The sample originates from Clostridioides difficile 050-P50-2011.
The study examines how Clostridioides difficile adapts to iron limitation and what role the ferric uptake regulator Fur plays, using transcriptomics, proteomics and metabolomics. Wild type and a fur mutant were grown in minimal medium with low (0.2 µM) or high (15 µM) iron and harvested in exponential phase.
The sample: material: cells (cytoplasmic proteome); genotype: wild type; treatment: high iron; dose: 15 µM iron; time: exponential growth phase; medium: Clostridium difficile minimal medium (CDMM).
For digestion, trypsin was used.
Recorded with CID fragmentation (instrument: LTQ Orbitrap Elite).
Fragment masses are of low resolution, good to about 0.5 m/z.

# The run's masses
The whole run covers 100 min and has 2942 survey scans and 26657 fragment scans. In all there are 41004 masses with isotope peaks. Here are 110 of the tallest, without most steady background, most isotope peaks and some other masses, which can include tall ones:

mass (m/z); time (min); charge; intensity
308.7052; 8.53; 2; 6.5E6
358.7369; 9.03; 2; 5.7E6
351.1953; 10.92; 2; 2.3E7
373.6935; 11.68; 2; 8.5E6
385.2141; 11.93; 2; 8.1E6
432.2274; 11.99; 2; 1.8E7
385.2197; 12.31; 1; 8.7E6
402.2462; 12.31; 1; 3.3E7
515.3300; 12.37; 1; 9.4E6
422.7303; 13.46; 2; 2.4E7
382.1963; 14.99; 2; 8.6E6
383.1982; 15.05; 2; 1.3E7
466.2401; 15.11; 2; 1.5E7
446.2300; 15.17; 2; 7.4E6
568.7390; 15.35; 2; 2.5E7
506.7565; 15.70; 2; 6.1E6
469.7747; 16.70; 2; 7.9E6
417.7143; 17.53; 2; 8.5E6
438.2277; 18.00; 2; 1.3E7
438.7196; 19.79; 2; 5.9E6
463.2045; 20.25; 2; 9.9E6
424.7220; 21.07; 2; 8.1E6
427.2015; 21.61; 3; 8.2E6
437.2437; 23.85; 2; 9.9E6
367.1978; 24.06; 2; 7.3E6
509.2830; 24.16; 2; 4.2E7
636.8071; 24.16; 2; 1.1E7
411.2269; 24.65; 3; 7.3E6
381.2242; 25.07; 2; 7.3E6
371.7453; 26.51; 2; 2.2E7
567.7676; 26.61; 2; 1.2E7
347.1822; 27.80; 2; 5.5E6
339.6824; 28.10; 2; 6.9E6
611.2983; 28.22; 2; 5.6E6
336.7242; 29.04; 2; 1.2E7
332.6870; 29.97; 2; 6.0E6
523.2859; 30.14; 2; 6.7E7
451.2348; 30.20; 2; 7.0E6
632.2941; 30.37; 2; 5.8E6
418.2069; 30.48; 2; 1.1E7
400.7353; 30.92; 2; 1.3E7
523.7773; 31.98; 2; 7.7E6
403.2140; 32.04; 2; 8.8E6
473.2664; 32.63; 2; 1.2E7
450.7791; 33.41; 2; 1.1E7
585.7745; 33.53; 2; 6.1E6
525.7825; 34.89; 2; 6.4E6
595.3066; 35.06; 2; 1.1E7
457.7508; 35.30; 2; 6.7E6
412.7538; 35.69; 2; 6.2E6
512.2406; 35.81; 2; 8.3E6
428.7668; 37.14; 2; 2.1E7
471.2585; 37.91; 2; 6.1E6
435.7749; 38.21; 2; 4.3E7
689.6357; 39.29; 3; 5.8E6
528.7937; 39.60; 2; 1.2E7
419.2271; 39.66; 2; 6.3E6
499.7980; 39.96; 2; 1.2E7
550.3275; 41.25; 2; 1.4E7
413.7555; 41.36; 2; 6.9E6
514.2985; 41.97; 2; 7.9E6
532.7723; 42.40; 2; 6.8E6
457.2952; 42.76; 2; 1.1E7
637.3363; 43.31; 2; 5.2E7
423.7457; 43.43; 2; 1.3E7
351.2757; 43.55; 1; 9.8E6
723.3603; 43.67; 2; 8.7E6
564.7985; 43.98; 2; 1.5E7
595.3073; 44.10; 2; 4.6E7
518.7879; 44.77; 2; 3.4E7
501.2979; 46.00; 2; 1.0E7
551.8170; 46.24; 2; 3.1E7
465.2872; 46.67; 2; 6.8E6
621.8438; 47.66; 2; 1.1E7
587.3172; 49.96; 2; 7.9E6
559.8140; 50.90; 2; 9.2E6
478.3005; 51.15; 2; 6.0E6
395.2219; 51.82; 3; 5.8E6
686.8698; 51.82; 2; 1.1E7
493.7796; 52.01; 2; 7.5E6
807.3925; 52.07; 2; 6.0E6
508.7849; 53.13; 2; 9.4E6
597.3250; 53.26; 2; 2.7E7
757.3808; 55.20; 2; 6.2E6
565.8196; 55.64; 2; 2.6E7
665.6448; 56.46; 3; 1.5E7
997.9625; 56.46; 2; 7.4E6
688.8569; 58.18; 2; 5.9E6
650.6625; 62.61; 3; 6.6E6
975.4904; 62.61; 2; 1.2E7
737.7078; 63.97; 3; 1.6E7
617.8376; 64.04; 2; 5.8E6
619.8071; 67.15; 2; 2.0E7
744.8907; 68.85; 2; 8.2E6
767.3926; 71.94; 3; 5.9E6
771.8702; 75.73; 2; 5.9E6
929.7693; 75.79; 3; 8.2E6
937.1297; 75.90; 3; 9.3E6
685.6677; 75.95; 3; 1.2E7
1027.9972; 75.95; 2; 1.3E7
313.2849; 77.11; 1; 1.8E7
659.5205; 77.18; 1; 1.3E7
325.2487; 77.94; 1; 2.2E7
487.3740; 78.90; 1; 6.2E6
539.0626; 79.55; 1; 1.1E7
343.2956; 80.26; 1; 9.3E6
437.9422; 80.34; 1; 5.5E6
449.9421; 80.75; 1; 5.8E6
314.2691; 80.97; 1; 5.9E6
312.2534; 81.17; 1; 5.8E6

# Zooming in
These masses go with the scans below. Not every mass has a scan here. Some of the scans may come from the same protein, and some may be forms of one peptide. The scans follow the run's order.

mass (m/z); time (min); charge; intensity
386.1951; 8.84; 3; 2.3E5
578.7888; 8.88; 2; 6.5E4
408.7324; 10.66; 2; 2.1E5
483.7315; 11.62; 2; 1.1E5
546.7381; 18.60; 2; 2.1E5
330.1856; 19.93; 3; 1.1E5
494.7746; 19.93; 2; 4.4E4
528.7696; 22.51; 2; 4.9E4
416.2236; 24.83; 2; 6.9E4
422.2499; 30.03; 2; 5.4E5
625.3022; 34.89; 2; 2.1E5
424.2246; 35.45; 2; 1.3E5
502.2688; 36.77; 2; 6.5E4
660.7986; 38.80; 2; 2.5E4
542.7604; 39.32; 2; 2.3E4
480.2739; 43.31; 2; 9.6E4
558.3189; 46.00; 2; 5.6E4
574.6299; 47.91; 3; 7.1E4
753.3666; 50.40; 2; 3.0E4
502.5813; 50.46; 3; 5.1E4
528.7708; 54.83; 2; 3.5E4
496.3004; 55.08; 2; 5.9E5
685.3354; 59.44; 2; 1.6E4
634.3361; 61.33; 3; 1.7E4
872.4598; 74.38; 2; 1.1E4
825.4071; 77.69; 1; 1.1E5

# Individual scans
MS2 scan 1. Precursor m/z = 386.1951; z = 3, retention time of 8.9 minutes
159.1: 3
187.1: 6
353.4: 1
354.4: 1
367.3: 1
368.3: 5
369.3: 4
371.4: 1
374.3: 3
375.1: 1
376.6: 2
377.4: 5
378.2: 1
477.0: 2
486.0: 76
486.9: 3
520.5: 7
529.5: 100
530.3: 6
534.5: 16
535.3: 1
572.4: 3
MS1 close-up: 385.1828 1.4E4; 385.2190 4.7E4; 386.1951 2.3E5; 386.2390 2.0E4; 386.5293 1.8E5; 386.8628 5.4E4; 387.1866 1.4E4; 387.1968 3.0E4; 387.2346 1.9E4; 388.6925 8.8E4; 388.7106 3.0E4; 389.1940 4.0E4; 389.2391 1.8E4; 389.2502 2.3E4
Peptide: VSGNQVSHSNK 90%
Fragment matches: 159.1 [a2] | 187.1 [b2] | 486.0 [y9++] | 529.5 [y10++] | 572.4 [y5]

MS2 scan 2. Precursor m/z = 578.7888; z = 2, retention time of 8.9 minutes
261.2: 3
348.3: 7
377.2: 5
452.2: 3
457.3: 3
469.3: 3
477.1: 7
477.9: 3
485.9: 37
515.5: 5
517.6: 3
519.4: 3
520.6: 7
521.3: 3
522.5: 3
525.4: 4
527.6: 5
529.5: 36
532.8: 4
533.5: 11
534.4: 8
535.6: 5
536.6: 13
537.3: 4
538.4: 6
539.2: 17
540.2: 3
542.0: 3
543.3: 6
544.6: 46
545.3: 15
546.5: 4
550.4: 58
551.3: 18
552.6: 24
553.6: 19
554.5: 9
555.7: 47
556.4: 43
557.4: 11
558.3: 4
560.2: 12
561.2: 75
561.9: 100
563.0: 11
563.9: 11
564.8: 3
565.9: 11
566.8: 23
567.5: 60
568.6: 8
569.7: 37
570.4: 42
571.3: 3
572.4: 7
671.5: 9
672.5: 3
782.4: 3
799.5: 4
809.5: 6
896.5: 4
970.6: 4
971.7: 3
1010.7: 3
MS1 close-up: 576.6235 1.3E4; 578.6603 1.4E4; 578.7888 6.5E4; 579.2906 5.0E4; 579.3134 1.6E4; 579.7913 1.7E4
Same neutral mass as scan 1, at another charge and at about the same time. Recurring here: that scan's y5, y9++ and y10++.
Peptide: VSGNQVSHSNK 99%
Fragment matches: 261.2 [y2] | 348.3 [y3] | 457.3 [y8++] | 469.3 [b5-NH3] | 485.9 [y9++] | 529.5 [y10++] | 569.7 [prec-H2O++] | 572.4 [y5] | 671.5 [y6] | 782.4 [y7-NH3] | 799.5 [y7] | 809.5 [b8] | 970.6 [y9] | 971.7 [y9 isotope]

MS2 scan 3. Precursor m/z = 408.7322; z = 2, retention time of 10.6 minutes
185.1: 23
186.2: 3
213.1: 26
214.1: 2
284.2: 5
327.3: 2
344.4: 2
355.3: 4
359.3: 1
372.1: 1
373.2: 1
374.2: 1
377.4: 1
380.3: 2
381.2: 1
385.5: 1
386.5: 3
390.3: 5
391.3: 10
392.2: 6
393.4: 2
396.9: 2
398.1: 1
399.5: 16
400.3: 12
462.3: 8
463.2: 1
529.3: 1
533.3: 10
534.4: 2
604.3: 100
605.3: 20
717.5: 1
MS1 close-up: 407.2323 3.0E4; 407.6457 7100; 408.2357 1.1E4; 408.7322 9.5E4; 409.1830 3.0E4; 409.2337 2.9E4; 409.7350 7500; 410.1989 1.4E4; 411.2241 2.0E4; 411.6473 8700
Peptide: VIAAGNSGK 99%
Fragment matches: 185.1 [a2] | 213.1 [b2] | 284.2 [b3] | 355.3 [b4] | 399.5 [prec-H2O++] | 462.3 [y5] | 463.2 [y5 isotope] | 533.3 [y6] | 534.4 [y6 isotope] | 604.3 [y7] | 605.3 [y7 isotope]

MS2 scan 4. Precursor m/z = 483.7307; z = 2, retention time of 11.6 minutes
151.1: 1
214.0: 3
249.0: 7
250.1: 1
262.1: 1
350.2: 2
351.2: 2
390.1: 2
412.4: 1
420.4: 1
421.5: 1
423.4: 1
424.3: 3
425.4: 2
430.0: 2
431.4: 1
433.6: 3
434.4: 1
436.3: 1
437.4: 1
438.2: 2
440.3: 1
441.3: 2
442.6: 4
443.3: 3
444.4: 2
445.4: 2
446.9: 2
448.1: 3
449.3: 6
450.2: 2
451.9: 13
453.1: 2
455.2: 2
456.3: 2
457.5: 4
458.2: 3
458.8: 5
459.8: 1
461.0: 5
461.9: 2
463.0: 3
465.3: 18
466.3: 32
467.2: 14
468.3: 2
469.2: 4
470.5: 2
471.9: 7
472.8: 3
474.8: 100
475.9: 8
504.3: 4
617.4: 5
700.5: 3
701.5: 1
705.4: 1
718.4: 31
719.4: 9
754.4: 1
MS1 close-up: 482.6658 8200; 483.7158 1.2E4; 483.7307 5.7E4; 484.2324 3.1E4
Peptide: TM[+15.9949]TLNNEK 99%
Fragment matches: 249.0 [b2] | 350.2 [b3] | 474.8 [prec-H2O++] | 504.3 [y4] | 617.4 [y5] | 700.5 [y6-H2O] | 701.5 [y6-H2O isotope] | 718.4 [y6] | 719.4 [y6 isotope]

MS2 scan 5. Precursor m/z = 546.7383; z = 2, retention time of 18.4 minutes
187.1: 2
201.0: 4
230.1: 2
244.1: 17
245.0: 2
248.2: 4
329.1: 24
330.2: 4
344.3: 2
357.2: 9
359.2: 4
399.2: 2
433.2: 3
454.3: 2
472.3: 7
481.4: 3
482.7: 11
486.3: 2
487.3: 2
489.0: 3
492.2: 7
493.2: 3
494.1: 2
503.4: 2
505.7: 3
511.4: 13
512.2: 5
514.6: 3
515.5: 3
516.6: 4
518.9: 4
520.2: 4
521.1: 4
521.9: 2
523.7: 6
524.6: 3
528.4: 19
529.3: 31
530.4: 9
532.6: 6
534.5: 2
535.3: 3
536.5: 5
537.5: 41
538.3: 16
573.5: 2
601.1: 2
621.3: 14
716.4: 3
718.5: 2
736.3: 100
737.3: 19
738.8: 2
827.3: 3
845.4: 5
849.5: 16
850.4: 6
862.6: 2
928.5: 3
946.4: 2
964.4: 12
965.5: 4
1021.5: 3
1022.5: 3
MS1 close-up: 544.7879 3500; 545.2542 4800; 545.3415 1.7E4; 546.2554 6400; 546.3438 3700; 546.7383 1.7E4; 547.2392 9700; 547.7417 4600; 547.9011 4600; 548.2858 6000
Peptide: AGDIDEDETK 99%
Fragment matches: 230.1 [y2-H2O] | 244.1 [b3] | 248.2 [y2] | 329.1 [a4] | 357.2 [b4] | 359.2 [y3-H2O] | 454.3 [b5-H2O] | 472.3 [b5] | 482.7 [y8++] | 492.2 [y4] | 493.2 [y4 isotope] | 511.4 [y9++] | 537.5 [prec-H2O++] | 621.3 [y5] | 716.4 [b7] | 736.3 [y6] | 737.3 [y6 isotope] | 827.3 [b8-H2O] | 845.4 [b8] | 849.5 [y7] | 850.4 [y7 isotope] | 928.5 [b9-H2O] | 964.4 [y8] | 965.5 [y8 isotope] | 1021.5 [y9]

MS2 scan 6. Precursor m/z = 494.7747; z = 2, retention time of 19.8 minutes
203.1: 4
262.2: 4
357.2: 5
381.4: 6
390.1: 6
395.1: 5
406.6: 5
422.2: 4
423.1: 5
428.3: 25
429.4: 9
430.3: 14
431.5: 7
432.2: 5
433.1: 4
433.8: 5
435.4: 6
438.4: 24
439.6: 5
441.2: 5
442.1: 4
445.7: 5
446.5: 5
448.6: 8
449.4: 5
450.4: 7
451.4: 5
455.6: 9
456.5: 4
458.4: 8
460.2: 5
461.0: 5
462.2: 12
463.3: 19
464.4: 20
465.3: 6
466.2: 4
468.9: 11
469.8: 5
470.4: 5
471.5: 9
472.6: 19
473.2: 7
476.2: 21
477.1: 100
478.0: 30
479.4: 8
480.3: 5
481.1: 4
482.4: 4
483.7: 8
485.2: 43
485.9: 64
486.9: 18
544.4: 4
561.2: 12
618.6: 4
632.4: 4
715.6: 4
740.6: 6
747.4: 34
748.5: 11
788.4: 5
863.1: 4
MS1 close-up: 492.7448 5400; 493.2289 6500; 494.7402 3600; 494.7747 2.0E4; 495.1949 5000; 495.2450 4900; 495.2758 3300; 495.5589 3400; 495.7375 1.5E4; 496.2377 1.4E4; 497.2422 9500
Peptide: LKDELQSR 98%
Fragment matches: 262.2 [y2] | 357.2 [b3] | 390.1 [y3] | 438.4 [y7++] | 485.9 [prec-H2O++] | 632.4 [y5] | 747.4 [y6] | 748.5 [y6 isotope]

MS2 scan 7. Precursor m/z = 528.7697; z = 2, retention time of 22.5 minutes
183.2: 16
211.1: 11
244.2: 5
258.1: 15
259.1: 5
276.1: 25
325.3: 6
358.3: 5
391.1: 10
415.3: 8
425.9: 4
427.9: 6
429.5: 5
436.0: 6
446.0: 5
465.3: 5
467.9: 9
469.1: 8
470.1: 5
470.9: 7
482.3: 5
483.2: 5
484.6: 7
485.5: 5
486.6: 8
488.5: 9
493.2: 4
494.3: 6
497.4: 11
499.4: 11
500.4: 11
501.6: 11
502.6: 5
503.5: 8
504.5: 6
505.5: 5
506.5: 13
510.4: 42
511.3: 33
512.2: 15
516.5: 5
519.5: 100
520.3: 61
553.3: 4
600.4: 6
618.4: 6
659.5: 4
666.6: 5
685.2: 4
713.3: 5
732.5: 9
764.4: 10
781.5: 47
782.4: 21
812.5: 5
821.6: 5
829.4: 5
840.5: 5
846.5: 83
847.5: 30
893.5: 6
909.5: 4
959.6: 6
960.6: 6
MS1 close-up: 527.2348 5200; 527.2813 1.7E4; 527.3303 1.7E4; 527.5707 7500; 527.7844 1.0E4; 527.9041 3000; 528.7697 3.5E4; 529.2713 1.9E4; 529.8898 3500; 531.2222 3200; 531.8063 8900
Peptide: PINNNLDEK 90%
Fragment matches: 183.2 [a2] | 211.1 [b2] | 258.1 [y2-H2O] | 276.1 [y2] | 325.3 [b3] | 391.1 [y3] | 519.5 [prec-H2O++] | 553.3 [b5] | 600.4 [y5-H2O] | 618.4 [y5] | 666.6 [b6] | 732.5 [y6] | 764.4 [b7-NH3] | 781.5 [b7] | 782.4 [b7 isotope] | 829.4 [y7-NH3] | 846.5 [y7] | 847.5 [y7 isotope] | 893.5 [b8-NH3] | 959.6 [y8]

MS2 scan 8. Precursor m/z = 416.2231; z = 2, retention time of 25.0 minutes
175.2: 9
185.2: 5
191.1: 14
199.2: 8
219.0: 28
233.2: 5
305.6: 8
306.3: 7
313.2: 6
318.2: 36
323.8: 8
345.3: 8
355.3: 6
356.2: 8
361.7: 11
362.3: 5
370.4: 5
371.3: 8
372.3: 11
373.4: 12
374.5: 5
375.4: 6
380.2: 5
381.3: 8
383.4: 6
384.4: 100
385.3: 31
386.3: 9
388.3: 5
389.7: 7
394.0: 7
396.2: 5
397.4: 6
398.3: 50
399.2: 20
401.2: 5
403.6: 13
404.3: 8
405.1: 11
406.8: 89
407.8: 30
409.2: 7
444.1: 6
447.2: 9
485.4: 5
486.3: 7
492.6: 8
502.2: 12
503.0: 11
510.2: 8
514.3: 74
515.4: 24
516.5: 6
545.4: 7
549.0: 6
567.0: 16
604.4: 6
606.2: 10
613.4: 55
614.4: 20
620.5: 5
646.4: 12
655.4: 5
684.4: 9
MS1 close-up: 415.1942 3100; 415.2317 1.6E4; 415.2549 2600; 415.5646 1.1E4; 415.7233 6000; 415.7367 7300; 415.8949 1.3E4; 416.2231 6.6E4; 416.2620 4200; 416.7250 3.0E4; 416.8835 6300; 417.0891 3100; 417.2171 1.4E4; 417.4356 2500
Peptide: M[+15.9949]AVEPLR 99%
Fragment matches: 175.2 [y1] | 191.1 [a2] | 219.0 [b2] | 318.2 [b3] | 406.8 [prec-H2O++] | 447.2 [b4] | 514.3 [y4] | 515.4 [y4 isotope] | 613.4 [y5] | 614.4 [y5 isotope] | 684.4 [y6]

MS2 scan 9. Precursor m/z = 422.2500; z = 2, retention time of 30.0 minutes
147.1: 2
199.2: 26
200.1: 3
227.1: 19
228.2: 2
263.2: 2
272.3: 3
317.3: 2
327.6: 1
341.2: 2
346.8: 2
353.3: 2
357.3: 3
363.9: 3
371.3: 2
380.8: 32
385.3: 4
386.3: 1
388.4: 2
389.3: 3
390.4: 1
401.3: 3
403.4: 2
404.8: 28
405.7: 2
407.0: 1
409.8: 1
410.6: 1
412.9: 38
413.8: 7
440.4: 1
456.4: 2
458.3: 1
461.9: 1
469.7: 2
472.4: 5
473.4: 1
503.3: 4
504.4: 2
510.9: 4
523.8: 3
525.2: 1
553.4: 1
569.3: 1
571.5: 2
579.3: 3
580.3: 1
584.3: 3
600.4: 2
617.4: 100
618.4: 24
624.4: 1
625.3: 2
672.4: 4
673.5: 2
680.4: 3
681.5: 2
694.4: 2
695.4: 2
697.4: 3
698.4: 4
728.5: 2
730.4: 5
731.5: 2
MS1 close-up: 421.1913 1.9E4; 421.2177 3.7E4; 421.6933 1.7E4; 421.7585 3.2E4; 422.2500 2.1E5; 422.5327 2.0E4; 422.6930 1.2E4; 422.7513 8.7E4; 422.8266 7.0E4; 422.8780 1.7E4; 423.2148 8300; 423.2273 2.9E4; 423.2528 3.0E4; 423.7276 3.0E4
Peptide: LINDLQK 99%
Fragment matches: 147.1 [y1] | 199.2 [a2] | 227.1 [b2] | 341.2 [b3] | 388.4 [y3] | 412.9 [prec-H2O++] | 503.3 [y4] | 617.4 [y5] | 618.4 [y5 isotope] | 680.4 [b6-NH3] | 681.5 [b6-NH3 isotope] | 697.4 [b6] | 730.4 [y6] | 731.5 [y6 isotope]

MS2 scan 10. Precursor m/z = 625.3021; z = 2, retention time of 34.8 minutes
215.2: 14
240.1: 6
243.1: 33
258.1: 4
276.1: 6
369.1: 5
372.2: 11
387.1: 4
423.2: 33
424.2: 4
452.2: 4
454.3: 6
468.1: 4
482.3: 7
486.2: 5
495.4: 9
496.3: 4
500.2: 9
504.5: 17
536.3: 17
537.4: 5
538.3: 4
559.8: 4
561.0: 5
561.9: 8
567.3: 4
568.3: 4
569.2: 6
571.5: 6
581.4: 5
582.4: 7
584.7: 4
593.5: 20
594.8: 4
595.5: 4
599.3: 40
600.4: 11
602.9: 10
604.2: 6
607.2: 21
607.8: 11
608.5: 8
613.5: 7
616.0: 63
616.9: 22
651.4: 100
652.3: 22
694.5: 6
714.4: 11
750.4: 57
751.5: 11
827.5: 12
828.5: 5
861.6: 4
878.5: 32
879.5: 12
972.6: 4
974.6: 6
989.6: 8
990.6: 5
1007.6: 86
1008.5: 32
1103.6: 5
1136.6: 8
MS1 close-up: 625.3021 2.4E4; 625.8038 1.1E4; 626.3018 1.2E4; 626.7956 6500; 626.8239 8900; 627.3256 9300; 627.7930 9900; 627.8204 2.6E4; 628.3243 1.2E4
Peptide: IEEQVDIM[+15.9949]EK 99%
Fragment matches: 215.2 [a2] | 243.1 [b2] | 258.1 [y2-H2O] | 276.1 [y2] | 372.2 [b3] | 423.2 [y3] | 424.2 [y3 isotope] | 482.3 [b4-H2O] | 495.4 [y8-H2O++] | 500.2 [b4] | 504.5 [y8++] | 536.3 [y4] | 537.4 [y4 isotope] | 581.4 [b5-H2O] | 582.4 [b5-NH3] | 599.3 [b5] | 600.4 [b5 isotope] | 616.0 [prec-H2O++] | 651.4 [y5] | 652.3 [y5 isotope] | 714.4 [b6] | 750.4 [y6] | 751.5 [y6 isotope] | 827.5 [b7] | 828.5 [b7 isotope] | 861.6 [y7-NH3] | 878.5 [y7] | 879.5 [y7 isotope] | 974.6 [b8] | 1007.6 [y8] | 1008.5 [y8 isotope] | 1103.6 [b9] | 1136.6 [y9]

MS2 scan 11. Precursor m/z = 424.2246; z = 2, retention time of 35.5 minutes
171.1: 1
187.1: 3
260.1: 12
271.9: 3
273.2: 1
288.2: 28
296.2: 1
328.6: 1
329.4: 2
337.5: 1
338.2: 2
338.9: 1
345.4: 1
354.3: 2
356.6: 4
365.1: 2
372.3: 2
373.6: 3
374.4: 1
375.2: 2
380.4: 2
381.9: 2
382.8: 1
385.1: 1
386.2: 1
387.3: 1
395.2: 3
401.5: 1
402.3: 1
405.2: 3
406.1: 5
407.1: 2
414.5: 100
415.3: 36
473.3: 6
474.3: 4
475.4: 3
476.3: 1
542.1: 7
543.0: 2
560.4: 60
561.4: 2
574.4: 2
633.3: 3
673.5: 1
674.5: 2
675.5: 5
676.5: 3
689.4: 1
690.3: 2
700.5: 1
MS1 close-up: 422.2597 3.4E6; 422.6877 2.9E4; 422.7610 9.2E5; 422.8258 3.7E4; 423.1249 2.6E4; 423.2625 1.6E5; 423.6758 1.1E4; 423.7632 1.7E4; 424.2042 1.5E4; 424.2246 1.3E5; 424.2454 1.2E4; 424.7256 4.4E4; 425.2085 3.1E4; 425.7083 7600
Peptide: TWSANLR 99%
Fragment matches: 260.1 [a2] | 288.2 [b2 or y2] | 473.3 [y4] | 560.4 [y5] | 561.4 [y5 isotope]

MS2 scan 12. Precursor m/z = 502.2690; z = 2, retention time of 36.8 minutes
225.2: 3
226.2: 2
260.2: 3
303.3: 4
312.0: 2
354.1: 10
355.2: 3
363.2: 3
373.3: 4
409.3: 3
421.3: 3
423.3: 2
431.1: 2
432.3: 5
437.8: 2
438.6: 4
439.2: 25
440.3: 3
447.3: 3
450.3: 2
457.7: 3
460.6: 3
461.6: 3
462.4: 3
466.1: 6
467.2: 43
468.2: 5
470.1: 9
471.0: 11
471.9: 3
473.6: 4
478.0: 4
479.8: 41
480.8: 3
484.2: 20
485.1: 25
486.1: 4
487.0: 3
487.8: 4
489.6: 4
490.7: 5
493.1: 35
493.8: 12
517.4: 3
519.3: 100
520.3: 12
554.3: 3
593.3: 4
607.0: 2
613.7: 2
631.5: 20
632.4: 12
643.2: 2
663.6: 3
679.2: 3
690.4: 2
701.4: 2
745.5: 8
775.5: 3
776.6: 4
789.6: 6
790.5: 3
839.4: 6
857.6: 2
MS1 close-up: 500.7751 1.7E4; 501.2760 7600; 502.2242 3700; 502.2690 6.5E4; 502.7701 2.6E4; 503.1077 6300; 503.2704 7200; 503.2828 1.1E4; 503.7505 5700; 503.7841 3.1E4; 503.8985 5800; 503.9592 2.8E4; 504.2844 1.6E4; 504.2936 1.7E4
Peptide: EELISEGVK 99%
Fragment matches: 303.3 [y3] | 354.1 [b3-H2O] | 355.2 [b3-H2O isotope] | 432.3 [y4] | 467.2 [b4-H2O] | 468.2 [b4-H2O isotope] | 493.1 [prec-H2O++] | 519.3 [y5] | 520.3 [y5 isotope] | 554.3 [b5-H2O] | 632.4 [y6] | 701.4 [b6] | 745.5 [y7] | 839.4 [b8-H2O]

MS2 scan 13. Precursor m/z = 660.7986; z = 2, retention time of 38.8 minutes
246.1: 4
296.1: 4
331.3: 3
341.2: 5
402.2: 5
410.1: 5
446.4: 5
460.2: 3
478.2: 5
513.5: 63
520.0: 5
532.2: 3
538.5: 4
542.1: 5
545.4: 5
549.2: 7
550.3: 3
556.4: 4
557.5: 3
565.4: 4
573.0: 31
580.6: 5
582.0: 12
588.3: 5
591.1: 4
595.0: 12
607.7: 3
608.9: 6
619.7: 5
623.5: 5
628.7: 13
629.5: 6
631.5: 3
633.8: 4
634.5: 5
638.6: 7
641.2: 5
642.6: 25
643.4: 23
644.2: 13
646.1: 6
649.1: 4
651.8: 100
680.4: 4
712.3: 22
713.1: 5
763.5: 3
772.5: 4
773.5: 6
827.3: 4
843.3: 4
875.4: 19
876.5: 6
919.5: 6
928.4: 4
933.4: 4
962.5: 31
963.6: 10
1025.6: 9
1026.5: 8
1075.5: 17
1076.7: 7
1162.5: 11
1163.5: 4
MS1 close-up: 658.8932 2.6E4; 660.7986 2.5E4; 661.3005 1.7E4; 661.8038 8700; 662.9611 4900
Peptide: SASLSYYADESK 99%
Fragment matches: 246.1 [b3] | 331.3 [a4] | 341.2 [b4-H2O] | 460.2 [y4-H2O] | 478.2 [y4] | 532.2 [y5-NH3] | 549.2 [y5] | 550.3 [y5 isotope] | 573.0 [y10-H2O++] | 582.0 [y10++] | 651.8 [prec-H2O++] | 712.3 [y6] | 843.3 [b8] | 875.4 [y7] | 876.5 [y7 isotope] | 962.5 [y8] | 963.6 [y8 isotope] | 1075.5 [y9] | 1076.7 [y9 isotope] | 1162.5 [y10] | 1163.5 [y10 isotope]

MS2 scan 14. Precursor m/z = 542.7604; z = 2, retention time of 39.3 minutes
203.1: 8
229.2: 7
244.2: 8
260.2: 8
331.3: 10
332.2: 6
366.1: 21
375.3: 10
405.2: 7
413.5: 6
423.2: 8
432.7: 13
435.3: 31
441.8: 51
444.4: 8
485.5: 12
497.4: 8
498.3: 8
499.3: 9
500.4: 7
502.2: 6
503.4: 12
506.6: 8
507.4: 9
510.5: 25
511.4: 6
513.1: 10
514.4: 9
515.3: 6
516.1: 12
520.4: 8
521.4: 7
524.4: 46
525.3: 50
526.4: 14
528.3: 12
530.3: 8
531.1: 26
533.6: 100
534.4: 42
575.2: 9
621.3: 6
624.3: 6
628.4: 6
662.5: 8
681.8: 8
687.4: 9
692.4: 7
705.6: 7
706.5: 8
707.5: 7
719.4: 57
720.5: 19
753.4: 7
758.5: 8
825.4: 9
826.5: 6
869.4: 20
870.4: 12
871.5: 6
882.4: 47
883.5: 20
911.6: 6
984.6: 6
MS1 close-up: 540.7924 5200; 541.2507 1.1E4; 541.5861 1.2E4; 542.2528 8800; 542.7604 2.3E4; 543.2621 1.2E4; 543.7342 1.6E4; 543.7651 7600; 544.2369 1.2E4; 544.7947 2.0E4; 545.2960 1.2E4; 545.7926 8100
Peptide: SDYGSSIDIK 99%
Fragment matches: 203.1 [b2] | 260.2 [y2] | 366.1 [b3] | 375.3 [y3] | 405.2 [b4-H2O] | 423.2 [b4] | 441.8 [y8++] | 499.3 [y9++] | 533.6 [prec-H2O++] | 575.2 [y5] | 662.5 [y6] | 692.4 [b7-H2O] | 719.4 [y7] | 720.5 [y7 isotope] | 825.4 [b8] | 826.5 [b8 isotope] | 882.4 [y8] | 883.5 [y8 isotope]

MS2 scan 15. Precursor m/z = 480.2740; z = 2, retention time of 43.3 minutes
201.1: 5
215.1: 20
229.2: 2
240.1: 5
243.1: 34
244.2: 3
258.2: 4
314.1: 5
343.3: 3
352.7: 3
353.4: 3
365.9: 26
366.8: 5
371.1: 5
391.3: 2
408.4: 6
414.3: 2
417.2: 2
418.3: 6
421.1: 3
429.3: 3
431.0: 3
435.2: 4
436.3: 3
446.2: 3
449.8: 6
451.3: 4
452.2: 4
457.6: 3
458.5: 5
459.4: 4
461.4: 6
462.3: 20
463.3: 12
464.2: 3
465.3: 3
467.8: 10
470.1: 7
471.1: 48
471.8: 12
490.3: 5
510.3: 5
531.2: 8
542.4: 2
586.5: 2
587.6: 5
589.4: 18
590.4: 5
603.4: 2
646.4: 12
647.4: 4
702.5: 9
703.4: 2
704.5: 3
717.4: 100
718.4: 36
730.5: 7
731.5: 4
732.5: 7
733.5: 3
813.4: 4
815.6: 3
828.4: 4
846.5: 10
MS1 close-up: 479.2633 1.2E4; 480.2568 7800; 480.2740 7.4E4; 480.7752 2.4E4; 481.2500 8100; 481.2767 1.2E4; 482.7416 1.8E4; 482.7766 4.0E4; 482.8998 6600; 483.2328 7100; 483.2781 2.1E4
Peptide: LEADISAIK 90%
Fragment matches: 215.1 [a2] | 243.1 [b2] | 418.3 [y4] | 429.3 [b4] | 471.1 [prec-H2O++] | 531.2 [y5] | 542.4 [b5] | 646.4 [y6] | 647.4 [y6 isotope] | 717.4 [y7] | 718.4 [y7 isotope] | 813.4 [b8] | 828.4 [y8-H2O] | 846.5 [y8]

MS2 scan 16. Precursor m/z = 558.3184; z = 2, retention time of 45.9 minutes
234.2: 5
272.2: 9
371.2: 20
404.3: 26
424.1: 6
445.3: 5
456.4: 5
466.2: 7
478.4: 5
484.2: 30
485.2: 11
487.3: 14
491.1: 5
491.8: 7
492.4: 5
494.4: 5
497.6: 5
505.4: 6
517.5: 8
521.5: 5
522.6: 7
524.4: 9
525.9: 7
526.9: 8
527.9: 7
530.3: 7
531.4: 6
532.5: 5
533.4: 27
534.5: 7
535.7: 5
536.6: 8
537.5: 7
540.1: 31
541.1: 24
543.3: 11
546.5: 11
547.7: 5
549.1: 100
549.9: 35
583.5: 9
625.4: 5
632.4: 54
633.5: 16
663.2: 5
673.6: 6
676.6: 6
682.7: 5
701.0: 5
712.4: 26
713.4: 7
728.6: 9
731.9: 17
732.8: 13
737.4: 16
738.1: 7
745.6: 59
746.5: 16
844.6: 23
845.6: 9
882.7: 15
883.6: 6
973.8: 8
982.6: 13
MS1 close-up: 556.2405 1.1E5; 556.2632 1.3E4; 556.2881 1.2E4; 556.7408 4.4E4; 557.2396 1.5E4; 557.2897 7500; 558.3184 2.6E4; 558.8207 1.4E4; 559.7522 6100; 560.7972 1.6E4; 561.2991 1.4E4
Peptide: AAEVIVEGLSK 99%
Fragment matches: 234.2 [y2] | 272.2 [b3] | 371.2 [b4] | 404.3 [y4] | 456.4 [a5] | 484.2 [b5] | 485.2 [b5 isotope] | 487.3 [y9++] | 533.4 [y5] | 534.5 [y5 isotope] | 549.1 [prec-H2O++] | 583.5 [b6] | 632.4 [y6] | 633.5 [y6 isotope] | 712.4 [b7] | 713.4 [b7 isotope] | 745.6 [y7] | 746.5 [y7 isotope] | 844.6 [y8] | 845.6 [y8 isotope] | 882.7 [b9] | 883.6 [b9 isotope] | 973.8 [y9]

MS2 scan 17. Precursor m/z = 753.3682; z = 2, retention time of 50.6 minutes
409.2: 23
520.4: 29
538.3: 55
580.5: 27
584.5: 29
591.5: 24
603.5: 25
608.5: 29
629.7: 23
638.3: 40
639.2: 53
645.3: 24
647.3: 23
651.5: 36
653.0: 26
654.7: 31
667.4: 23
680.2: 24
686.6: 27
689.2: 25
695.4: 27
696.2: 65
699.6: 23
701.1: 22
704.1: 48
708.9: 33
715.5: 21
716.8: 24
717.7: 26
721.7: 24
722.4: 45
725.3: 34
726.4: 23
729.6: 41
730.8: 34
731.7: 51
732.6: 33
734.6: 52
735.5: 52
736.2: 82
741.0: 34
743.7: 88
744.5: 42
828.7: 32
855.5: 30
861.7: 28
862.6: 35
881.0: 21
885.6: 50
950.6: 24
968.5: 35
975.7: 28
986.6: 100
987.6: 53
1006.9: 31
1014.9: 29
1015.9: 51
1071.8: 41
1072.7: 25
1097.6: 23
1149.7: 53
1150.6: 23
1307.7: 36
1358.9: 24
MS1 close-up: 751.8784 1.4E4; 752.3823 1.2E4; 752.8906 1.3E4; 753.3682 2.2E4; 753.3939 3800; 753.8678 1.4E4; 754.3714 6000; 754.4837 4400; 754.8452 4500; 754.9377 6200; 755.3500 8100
Peptide: VVSAYTYALESM[+15.9949]R 99%
Fragment matches: 409.2 [y3] | 520.4 [b5] | 538.3 [y4] | 603.5 [b6-H2O] | 651.5 [y5] | 654.7 [y11++] | 704.1 [y12++] | 722.4 [y6] | 855.5 [b8] | 885.6 [y7] | 950.6 [b9-H2O] | 968.5 [b9] | 986.6 [y8] | 987.6 [y8 isotope] | 1097.6 [b10] | 1149.7 [y9] | 1150.6 [y9 isotope] | 1307.7 [y11]

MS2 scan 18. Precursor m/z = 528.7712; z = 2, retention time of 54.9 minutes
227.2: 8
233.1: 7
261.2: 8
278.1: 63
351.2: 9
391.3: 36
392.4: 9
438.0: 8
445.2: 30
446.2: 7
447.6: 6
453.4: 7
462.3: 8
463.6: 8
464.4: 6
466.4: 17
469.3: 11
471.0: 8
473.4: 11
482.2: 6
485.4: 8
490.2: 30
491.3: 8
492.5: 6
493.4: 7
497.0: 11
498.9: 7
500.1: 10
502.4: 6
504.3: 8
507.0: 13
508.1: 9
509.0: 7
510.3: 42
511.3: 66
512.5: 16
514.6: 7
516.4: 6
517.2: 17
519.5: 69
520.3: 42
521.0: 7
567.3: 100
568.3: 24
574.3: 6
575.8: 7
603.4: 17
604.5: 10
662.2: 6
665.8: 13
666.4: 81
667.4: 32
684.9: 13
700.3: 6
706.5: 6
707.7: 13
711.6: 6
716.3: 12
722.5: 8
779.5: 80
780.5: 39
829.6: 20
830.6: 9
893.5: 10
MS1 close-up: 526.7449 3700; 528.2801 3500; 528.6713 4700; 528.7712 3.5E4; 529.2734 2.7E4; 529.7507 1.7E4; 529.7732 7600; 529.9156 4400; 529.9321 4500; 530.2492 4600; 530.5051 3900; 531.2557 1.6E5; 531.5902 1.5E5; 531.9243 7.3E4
Peptide: YNLVTDFGK 99%
Fragment matches: 261.2 [b2-NH3] | 278.1 [b2] | 351.2 [y3] | 391.3 [b3] | 392.4 [b3 isotope] | 462.3 [a4] | 466.4 [y4] | 473.4 [b4-NH3] | 490.2 [b4] | 491.3 [b4 isotope] | 519.5 [prec-H2O++] | 567.3 [y5] | 568.3 [y5 isotope] | 574.3 [b5-NH3] | 666.4 [y6] | 667.4 [y6 isotope] | 706.5 [b6] | 779.5 [y7] | 780.5 [y7 isotope] | 893.5 [y8]

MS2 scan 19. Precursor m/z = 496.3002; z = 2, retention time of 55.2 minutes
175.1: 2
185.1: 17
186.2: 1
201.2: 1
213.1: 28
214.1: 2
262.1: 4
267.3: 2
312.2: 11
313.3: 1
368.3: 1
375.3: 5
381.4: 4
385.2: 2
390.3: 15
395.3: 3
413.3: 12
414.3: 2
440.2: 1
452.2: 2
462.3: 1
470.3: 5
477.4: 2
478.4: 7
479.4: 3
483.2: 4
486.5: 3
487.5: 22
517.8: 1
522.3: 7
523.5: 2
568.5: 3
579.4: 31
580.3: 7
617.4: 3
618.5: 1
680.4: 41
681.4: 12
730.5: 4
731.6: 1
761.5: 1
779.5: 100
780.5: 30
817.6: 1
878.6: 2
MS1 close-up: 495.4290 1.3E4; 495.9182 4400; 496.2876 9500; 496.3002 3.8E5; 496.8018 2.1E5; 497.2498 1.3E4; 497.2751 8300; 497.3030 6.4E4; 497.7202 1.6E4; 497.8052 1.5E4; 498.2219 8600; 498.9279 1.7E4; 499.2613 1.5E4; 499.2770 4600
Peptide: IVVASFISR 99%
Fragment matches: 175.1 [y1] | 185.1 [a2] | 213.1 [b2] | 262.1 [y2] | 312.2 [b3] | 375.3 [y3] | 390.3 [y7++] | 470.3 [b5] | 487.5 [prec-H2O++] | 522.3 [y4] | 523.5 [y4 isotope] | 617.4 [b6] | 618.5 [b6 isotope] | 680.4 [y6] | 681.4 [y6 isotope] | 730.5 [b7] | 731.6 [b7 isotope] | 779.5 [y7] | 780.5 [y7 isotope]

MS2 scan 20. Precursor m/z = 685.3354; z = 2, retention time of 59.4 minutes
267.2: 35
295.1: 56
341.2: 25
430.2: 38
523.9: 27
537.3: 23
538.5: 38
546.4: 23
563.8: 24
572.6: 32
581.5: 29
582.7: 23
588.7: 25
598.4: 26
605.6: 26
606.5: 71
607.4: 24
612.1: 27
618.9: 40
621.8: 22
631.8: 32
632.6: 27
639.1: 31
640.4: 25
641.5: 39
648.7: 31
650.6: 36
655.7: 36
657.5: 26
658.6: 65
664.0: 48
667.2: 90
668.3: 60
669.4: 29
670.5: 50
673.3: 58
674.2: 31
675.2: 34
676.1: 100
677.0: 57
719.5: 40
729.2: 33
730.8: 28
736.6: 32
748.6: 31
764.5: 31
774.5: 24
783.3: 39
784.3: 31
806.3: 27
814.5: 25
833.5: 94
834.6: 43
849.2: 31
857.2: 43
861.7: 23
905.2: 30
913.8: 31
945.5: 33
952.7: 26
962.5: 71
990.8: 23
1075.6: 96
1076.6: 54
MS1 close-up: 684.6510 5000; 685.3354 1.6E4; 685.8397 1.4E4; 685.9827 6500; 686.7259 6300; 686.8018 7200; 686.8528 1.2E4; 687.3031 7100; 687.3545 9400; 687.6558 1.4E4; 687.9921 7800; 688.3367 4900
Peptide: FFIENLNEDTK 99%
Fragment matches: 267.2 [a2] | 295.1 [b2] | 537.3 [b4] | 538.5 [y9++] | 606.5 [y5] | 607.4 [y5 isotope] | 612.1 [y10++] | 719.5 [y6] | 764.5 [b6] | 833.5 [y7] | 834.6 [y7 isotope] | 962.5 [y8] | 1075.6 [y9] | 1076.6 [y9 isotope]

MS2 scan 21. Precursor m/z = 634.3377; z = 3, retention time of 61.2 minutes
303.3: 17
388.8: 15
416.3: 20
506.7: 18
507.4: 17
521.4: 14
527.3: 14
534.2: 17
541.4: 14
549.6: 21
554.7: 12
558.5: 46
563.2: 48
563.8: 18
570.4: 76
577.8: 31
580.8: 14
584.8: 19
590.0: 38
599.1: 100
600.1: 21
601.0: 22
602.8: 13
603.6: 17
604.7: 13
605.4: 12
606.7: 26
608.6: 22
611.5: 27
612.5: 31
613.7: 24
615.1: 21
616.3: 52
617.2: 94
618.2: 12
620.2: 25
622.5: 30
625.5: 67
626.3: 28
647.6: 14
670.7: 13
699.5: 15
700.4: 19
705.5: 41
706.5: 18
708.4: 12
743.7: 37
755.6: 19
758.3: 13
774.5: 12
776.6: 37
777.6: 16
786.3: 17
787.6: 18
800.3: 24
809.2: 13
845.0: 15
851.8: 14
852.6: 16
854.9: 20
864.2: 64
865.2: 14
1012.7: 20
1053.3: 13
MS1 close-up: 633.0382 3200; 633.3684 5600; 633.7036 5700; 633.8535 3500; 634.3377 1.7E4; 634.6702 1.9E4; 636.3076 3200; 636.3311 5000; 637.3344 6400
Peptide: ITHLSYAPEIAAAM[+15.9949]LQR 99%
Fragment matches: 303.3 [y2] | 416.3 [y3] | 558.5 [y10++] | 590.0 [b11-H2O++] | 599.1 [b11++] | 616.3 [y5-H2O] | 625.5 [b12-H2O++] | 705.5 [y6] | 706.5 [y6 isotope] | 743.7 [b14++] | 776.6 [y7] | 777.6 [y7 isotope] | 786.3 [b7] | 800.3 [b15++] | 864.2 [b16++] | 1012.7 [b9]

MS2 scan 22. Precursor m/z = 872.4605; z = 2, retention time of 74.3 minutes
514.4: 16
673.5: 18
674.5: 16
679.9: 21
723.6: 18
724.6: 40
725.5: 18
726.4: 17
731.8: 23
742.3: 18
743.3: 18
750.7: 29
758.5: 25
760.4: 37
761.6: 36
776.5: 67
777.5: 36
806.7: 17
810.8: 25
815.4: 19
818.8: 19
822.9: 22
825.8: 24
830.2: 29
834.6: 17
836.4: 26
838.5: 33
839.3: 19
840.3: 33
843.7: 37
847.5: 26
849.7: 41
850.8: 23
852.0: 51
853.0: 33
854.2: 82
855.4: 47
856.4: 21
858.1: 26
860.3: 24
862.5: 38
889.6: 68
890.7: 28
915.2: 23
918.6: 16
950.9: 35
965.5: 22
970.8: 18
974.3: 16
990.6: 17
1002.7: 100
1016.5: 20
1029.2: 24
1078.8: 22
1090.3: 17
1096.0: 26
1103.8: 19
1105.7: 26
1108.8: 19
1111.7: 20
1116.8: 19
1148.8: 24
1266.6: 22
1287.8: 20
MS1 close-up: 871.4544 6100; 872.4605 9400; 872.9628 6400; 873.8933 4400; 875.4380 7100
Peptide: LDDNGNIILDSINISK 90%
Fragment matches: 742.3 [b7] | 758.5 [y7-H2O or y14++] | 776.5 [y7] | 777.5 [y7 isotope] | 889.6 [y8] | 890.7 [y8 isotope] | 1002.7 [y9] | 1266.6 [b12-NH3]

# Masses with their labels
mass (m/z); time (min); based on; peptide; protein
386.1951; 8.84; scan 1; VSGNQVSHSNK; rpmB
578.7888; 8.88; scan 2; VSGNQVSHSNK; rpmB
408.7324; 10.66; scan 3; VIAAGNSGK; pgsA
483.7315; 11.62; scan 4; TM[+15.9949]TLNNEK; SPFH domain-containing protein (A0A9P4D9G8)
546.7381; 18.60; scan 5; AGDIDEDETK; Sodium:phosphate symporter (A0AB74R1N9)
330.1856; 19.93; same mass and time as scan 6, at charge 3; LKDELQSR; SPFH domain-containing protein (A0A9P4D9G8)
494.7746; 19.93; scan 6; LKDELQSR; SPFH domain-containing protein (A0A9P4D9G8)
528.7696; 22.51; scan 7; PINNNLDEK; -
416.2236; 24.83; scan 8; M[+15.9949]AVEPLR; Sodium:phosphate symporter (A0AB74R1N9)
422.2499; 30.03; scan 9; LINDLQK; Sodium:phosphate symporter (A0AB74R1N9)
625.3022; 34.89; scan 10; IEEQVDIM[+15.9949]EK; Sodium:phosphate symporter (A0AB74R1N9)
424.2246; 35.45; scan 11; TWSANLR; rpmB
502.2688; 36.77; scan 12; EELISEGVK; glmS
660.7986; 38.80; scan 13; SASLSYYADESK; Pilin protein (Q185H8)
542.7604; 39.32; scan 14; SDYGSSIDIK; Pilin protein (Q185H8)
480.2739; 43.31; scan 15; LEADISAIK; Pilin protein (Q185H8)
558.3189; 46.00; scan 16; AAEVIVEGLSK; glmS
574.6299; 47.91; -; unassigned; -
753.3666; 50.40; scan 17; VVSAYTYALESM[+15.9949]R; Sodium:phosphate symporter (A0AB74R1N9)
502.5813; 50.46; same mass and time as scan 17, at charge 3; VVSAYTYALESM[+15.9949]R; Sodium:phosphate symporter (A0AB74R1N9)
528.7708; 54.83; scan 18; YNLVTDFGK; pgsA
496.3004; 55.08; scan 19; IVVASFISR; agrB
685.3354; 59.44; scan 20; FFIENLNEDTK; Vitamin B12-dependent ribonucleotide reductase (A0AB74QZJ3)
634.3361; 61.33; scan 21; ITHLSYAPEIAAAM[+15.9949]LQR; SPFH domain-containing protein (A0A9P4D9G8)
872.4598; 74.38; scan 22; LDDNGNIILDSINISK; glmS
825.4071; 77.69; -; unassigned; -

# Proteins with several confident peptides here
- Scans 1, 2 and 11: 2 peptides of Large ribosomal subunit protein bL28 (rpmB, Q182Q0). These scans cover residues 13-23 and 28-34 of its 62 residues.
- Scans 3 and 18: 2 peptides of CDP-diacylglycerol--glycerol-3-phosphate 3-phosphatidyltransferase (pgsA, A0AAX3GVV3). These scans cover residues 54-62 and 114-122 of its 180 residues.
- Scans 4, 6 and 21: 3 peptides of SPFH domain-containing protein (KRQ00_001934, A0A9P4D9G8). These scans cover residues 141-148, 225-232 and 245-261 of its 329 residues.
- Scans 5, 8, 9, 10 and 17: 5 peptides of Sodium:phosphate symporter (SAMEA1402366_01250, A0AB74R1N9). These scans cover residues 149-155, 311-320, 379-385, 456-468 and 481-490 of its 542 residues.
- Scans 12, 16 and 22: 3 peptides of Glutamine--fructose-6-phosphate aminotransferase [isomerizing] (glmS, Q18CK9). These scans cover residues 13-23, 113-121 and 273-288 of its 610 residues.
- Scans 13, 14 and 15: 3 peptides of Pilin protein (CD630_23050, Q185H8). These scans cover residues 42-62 and 136-145 of its 164 residues.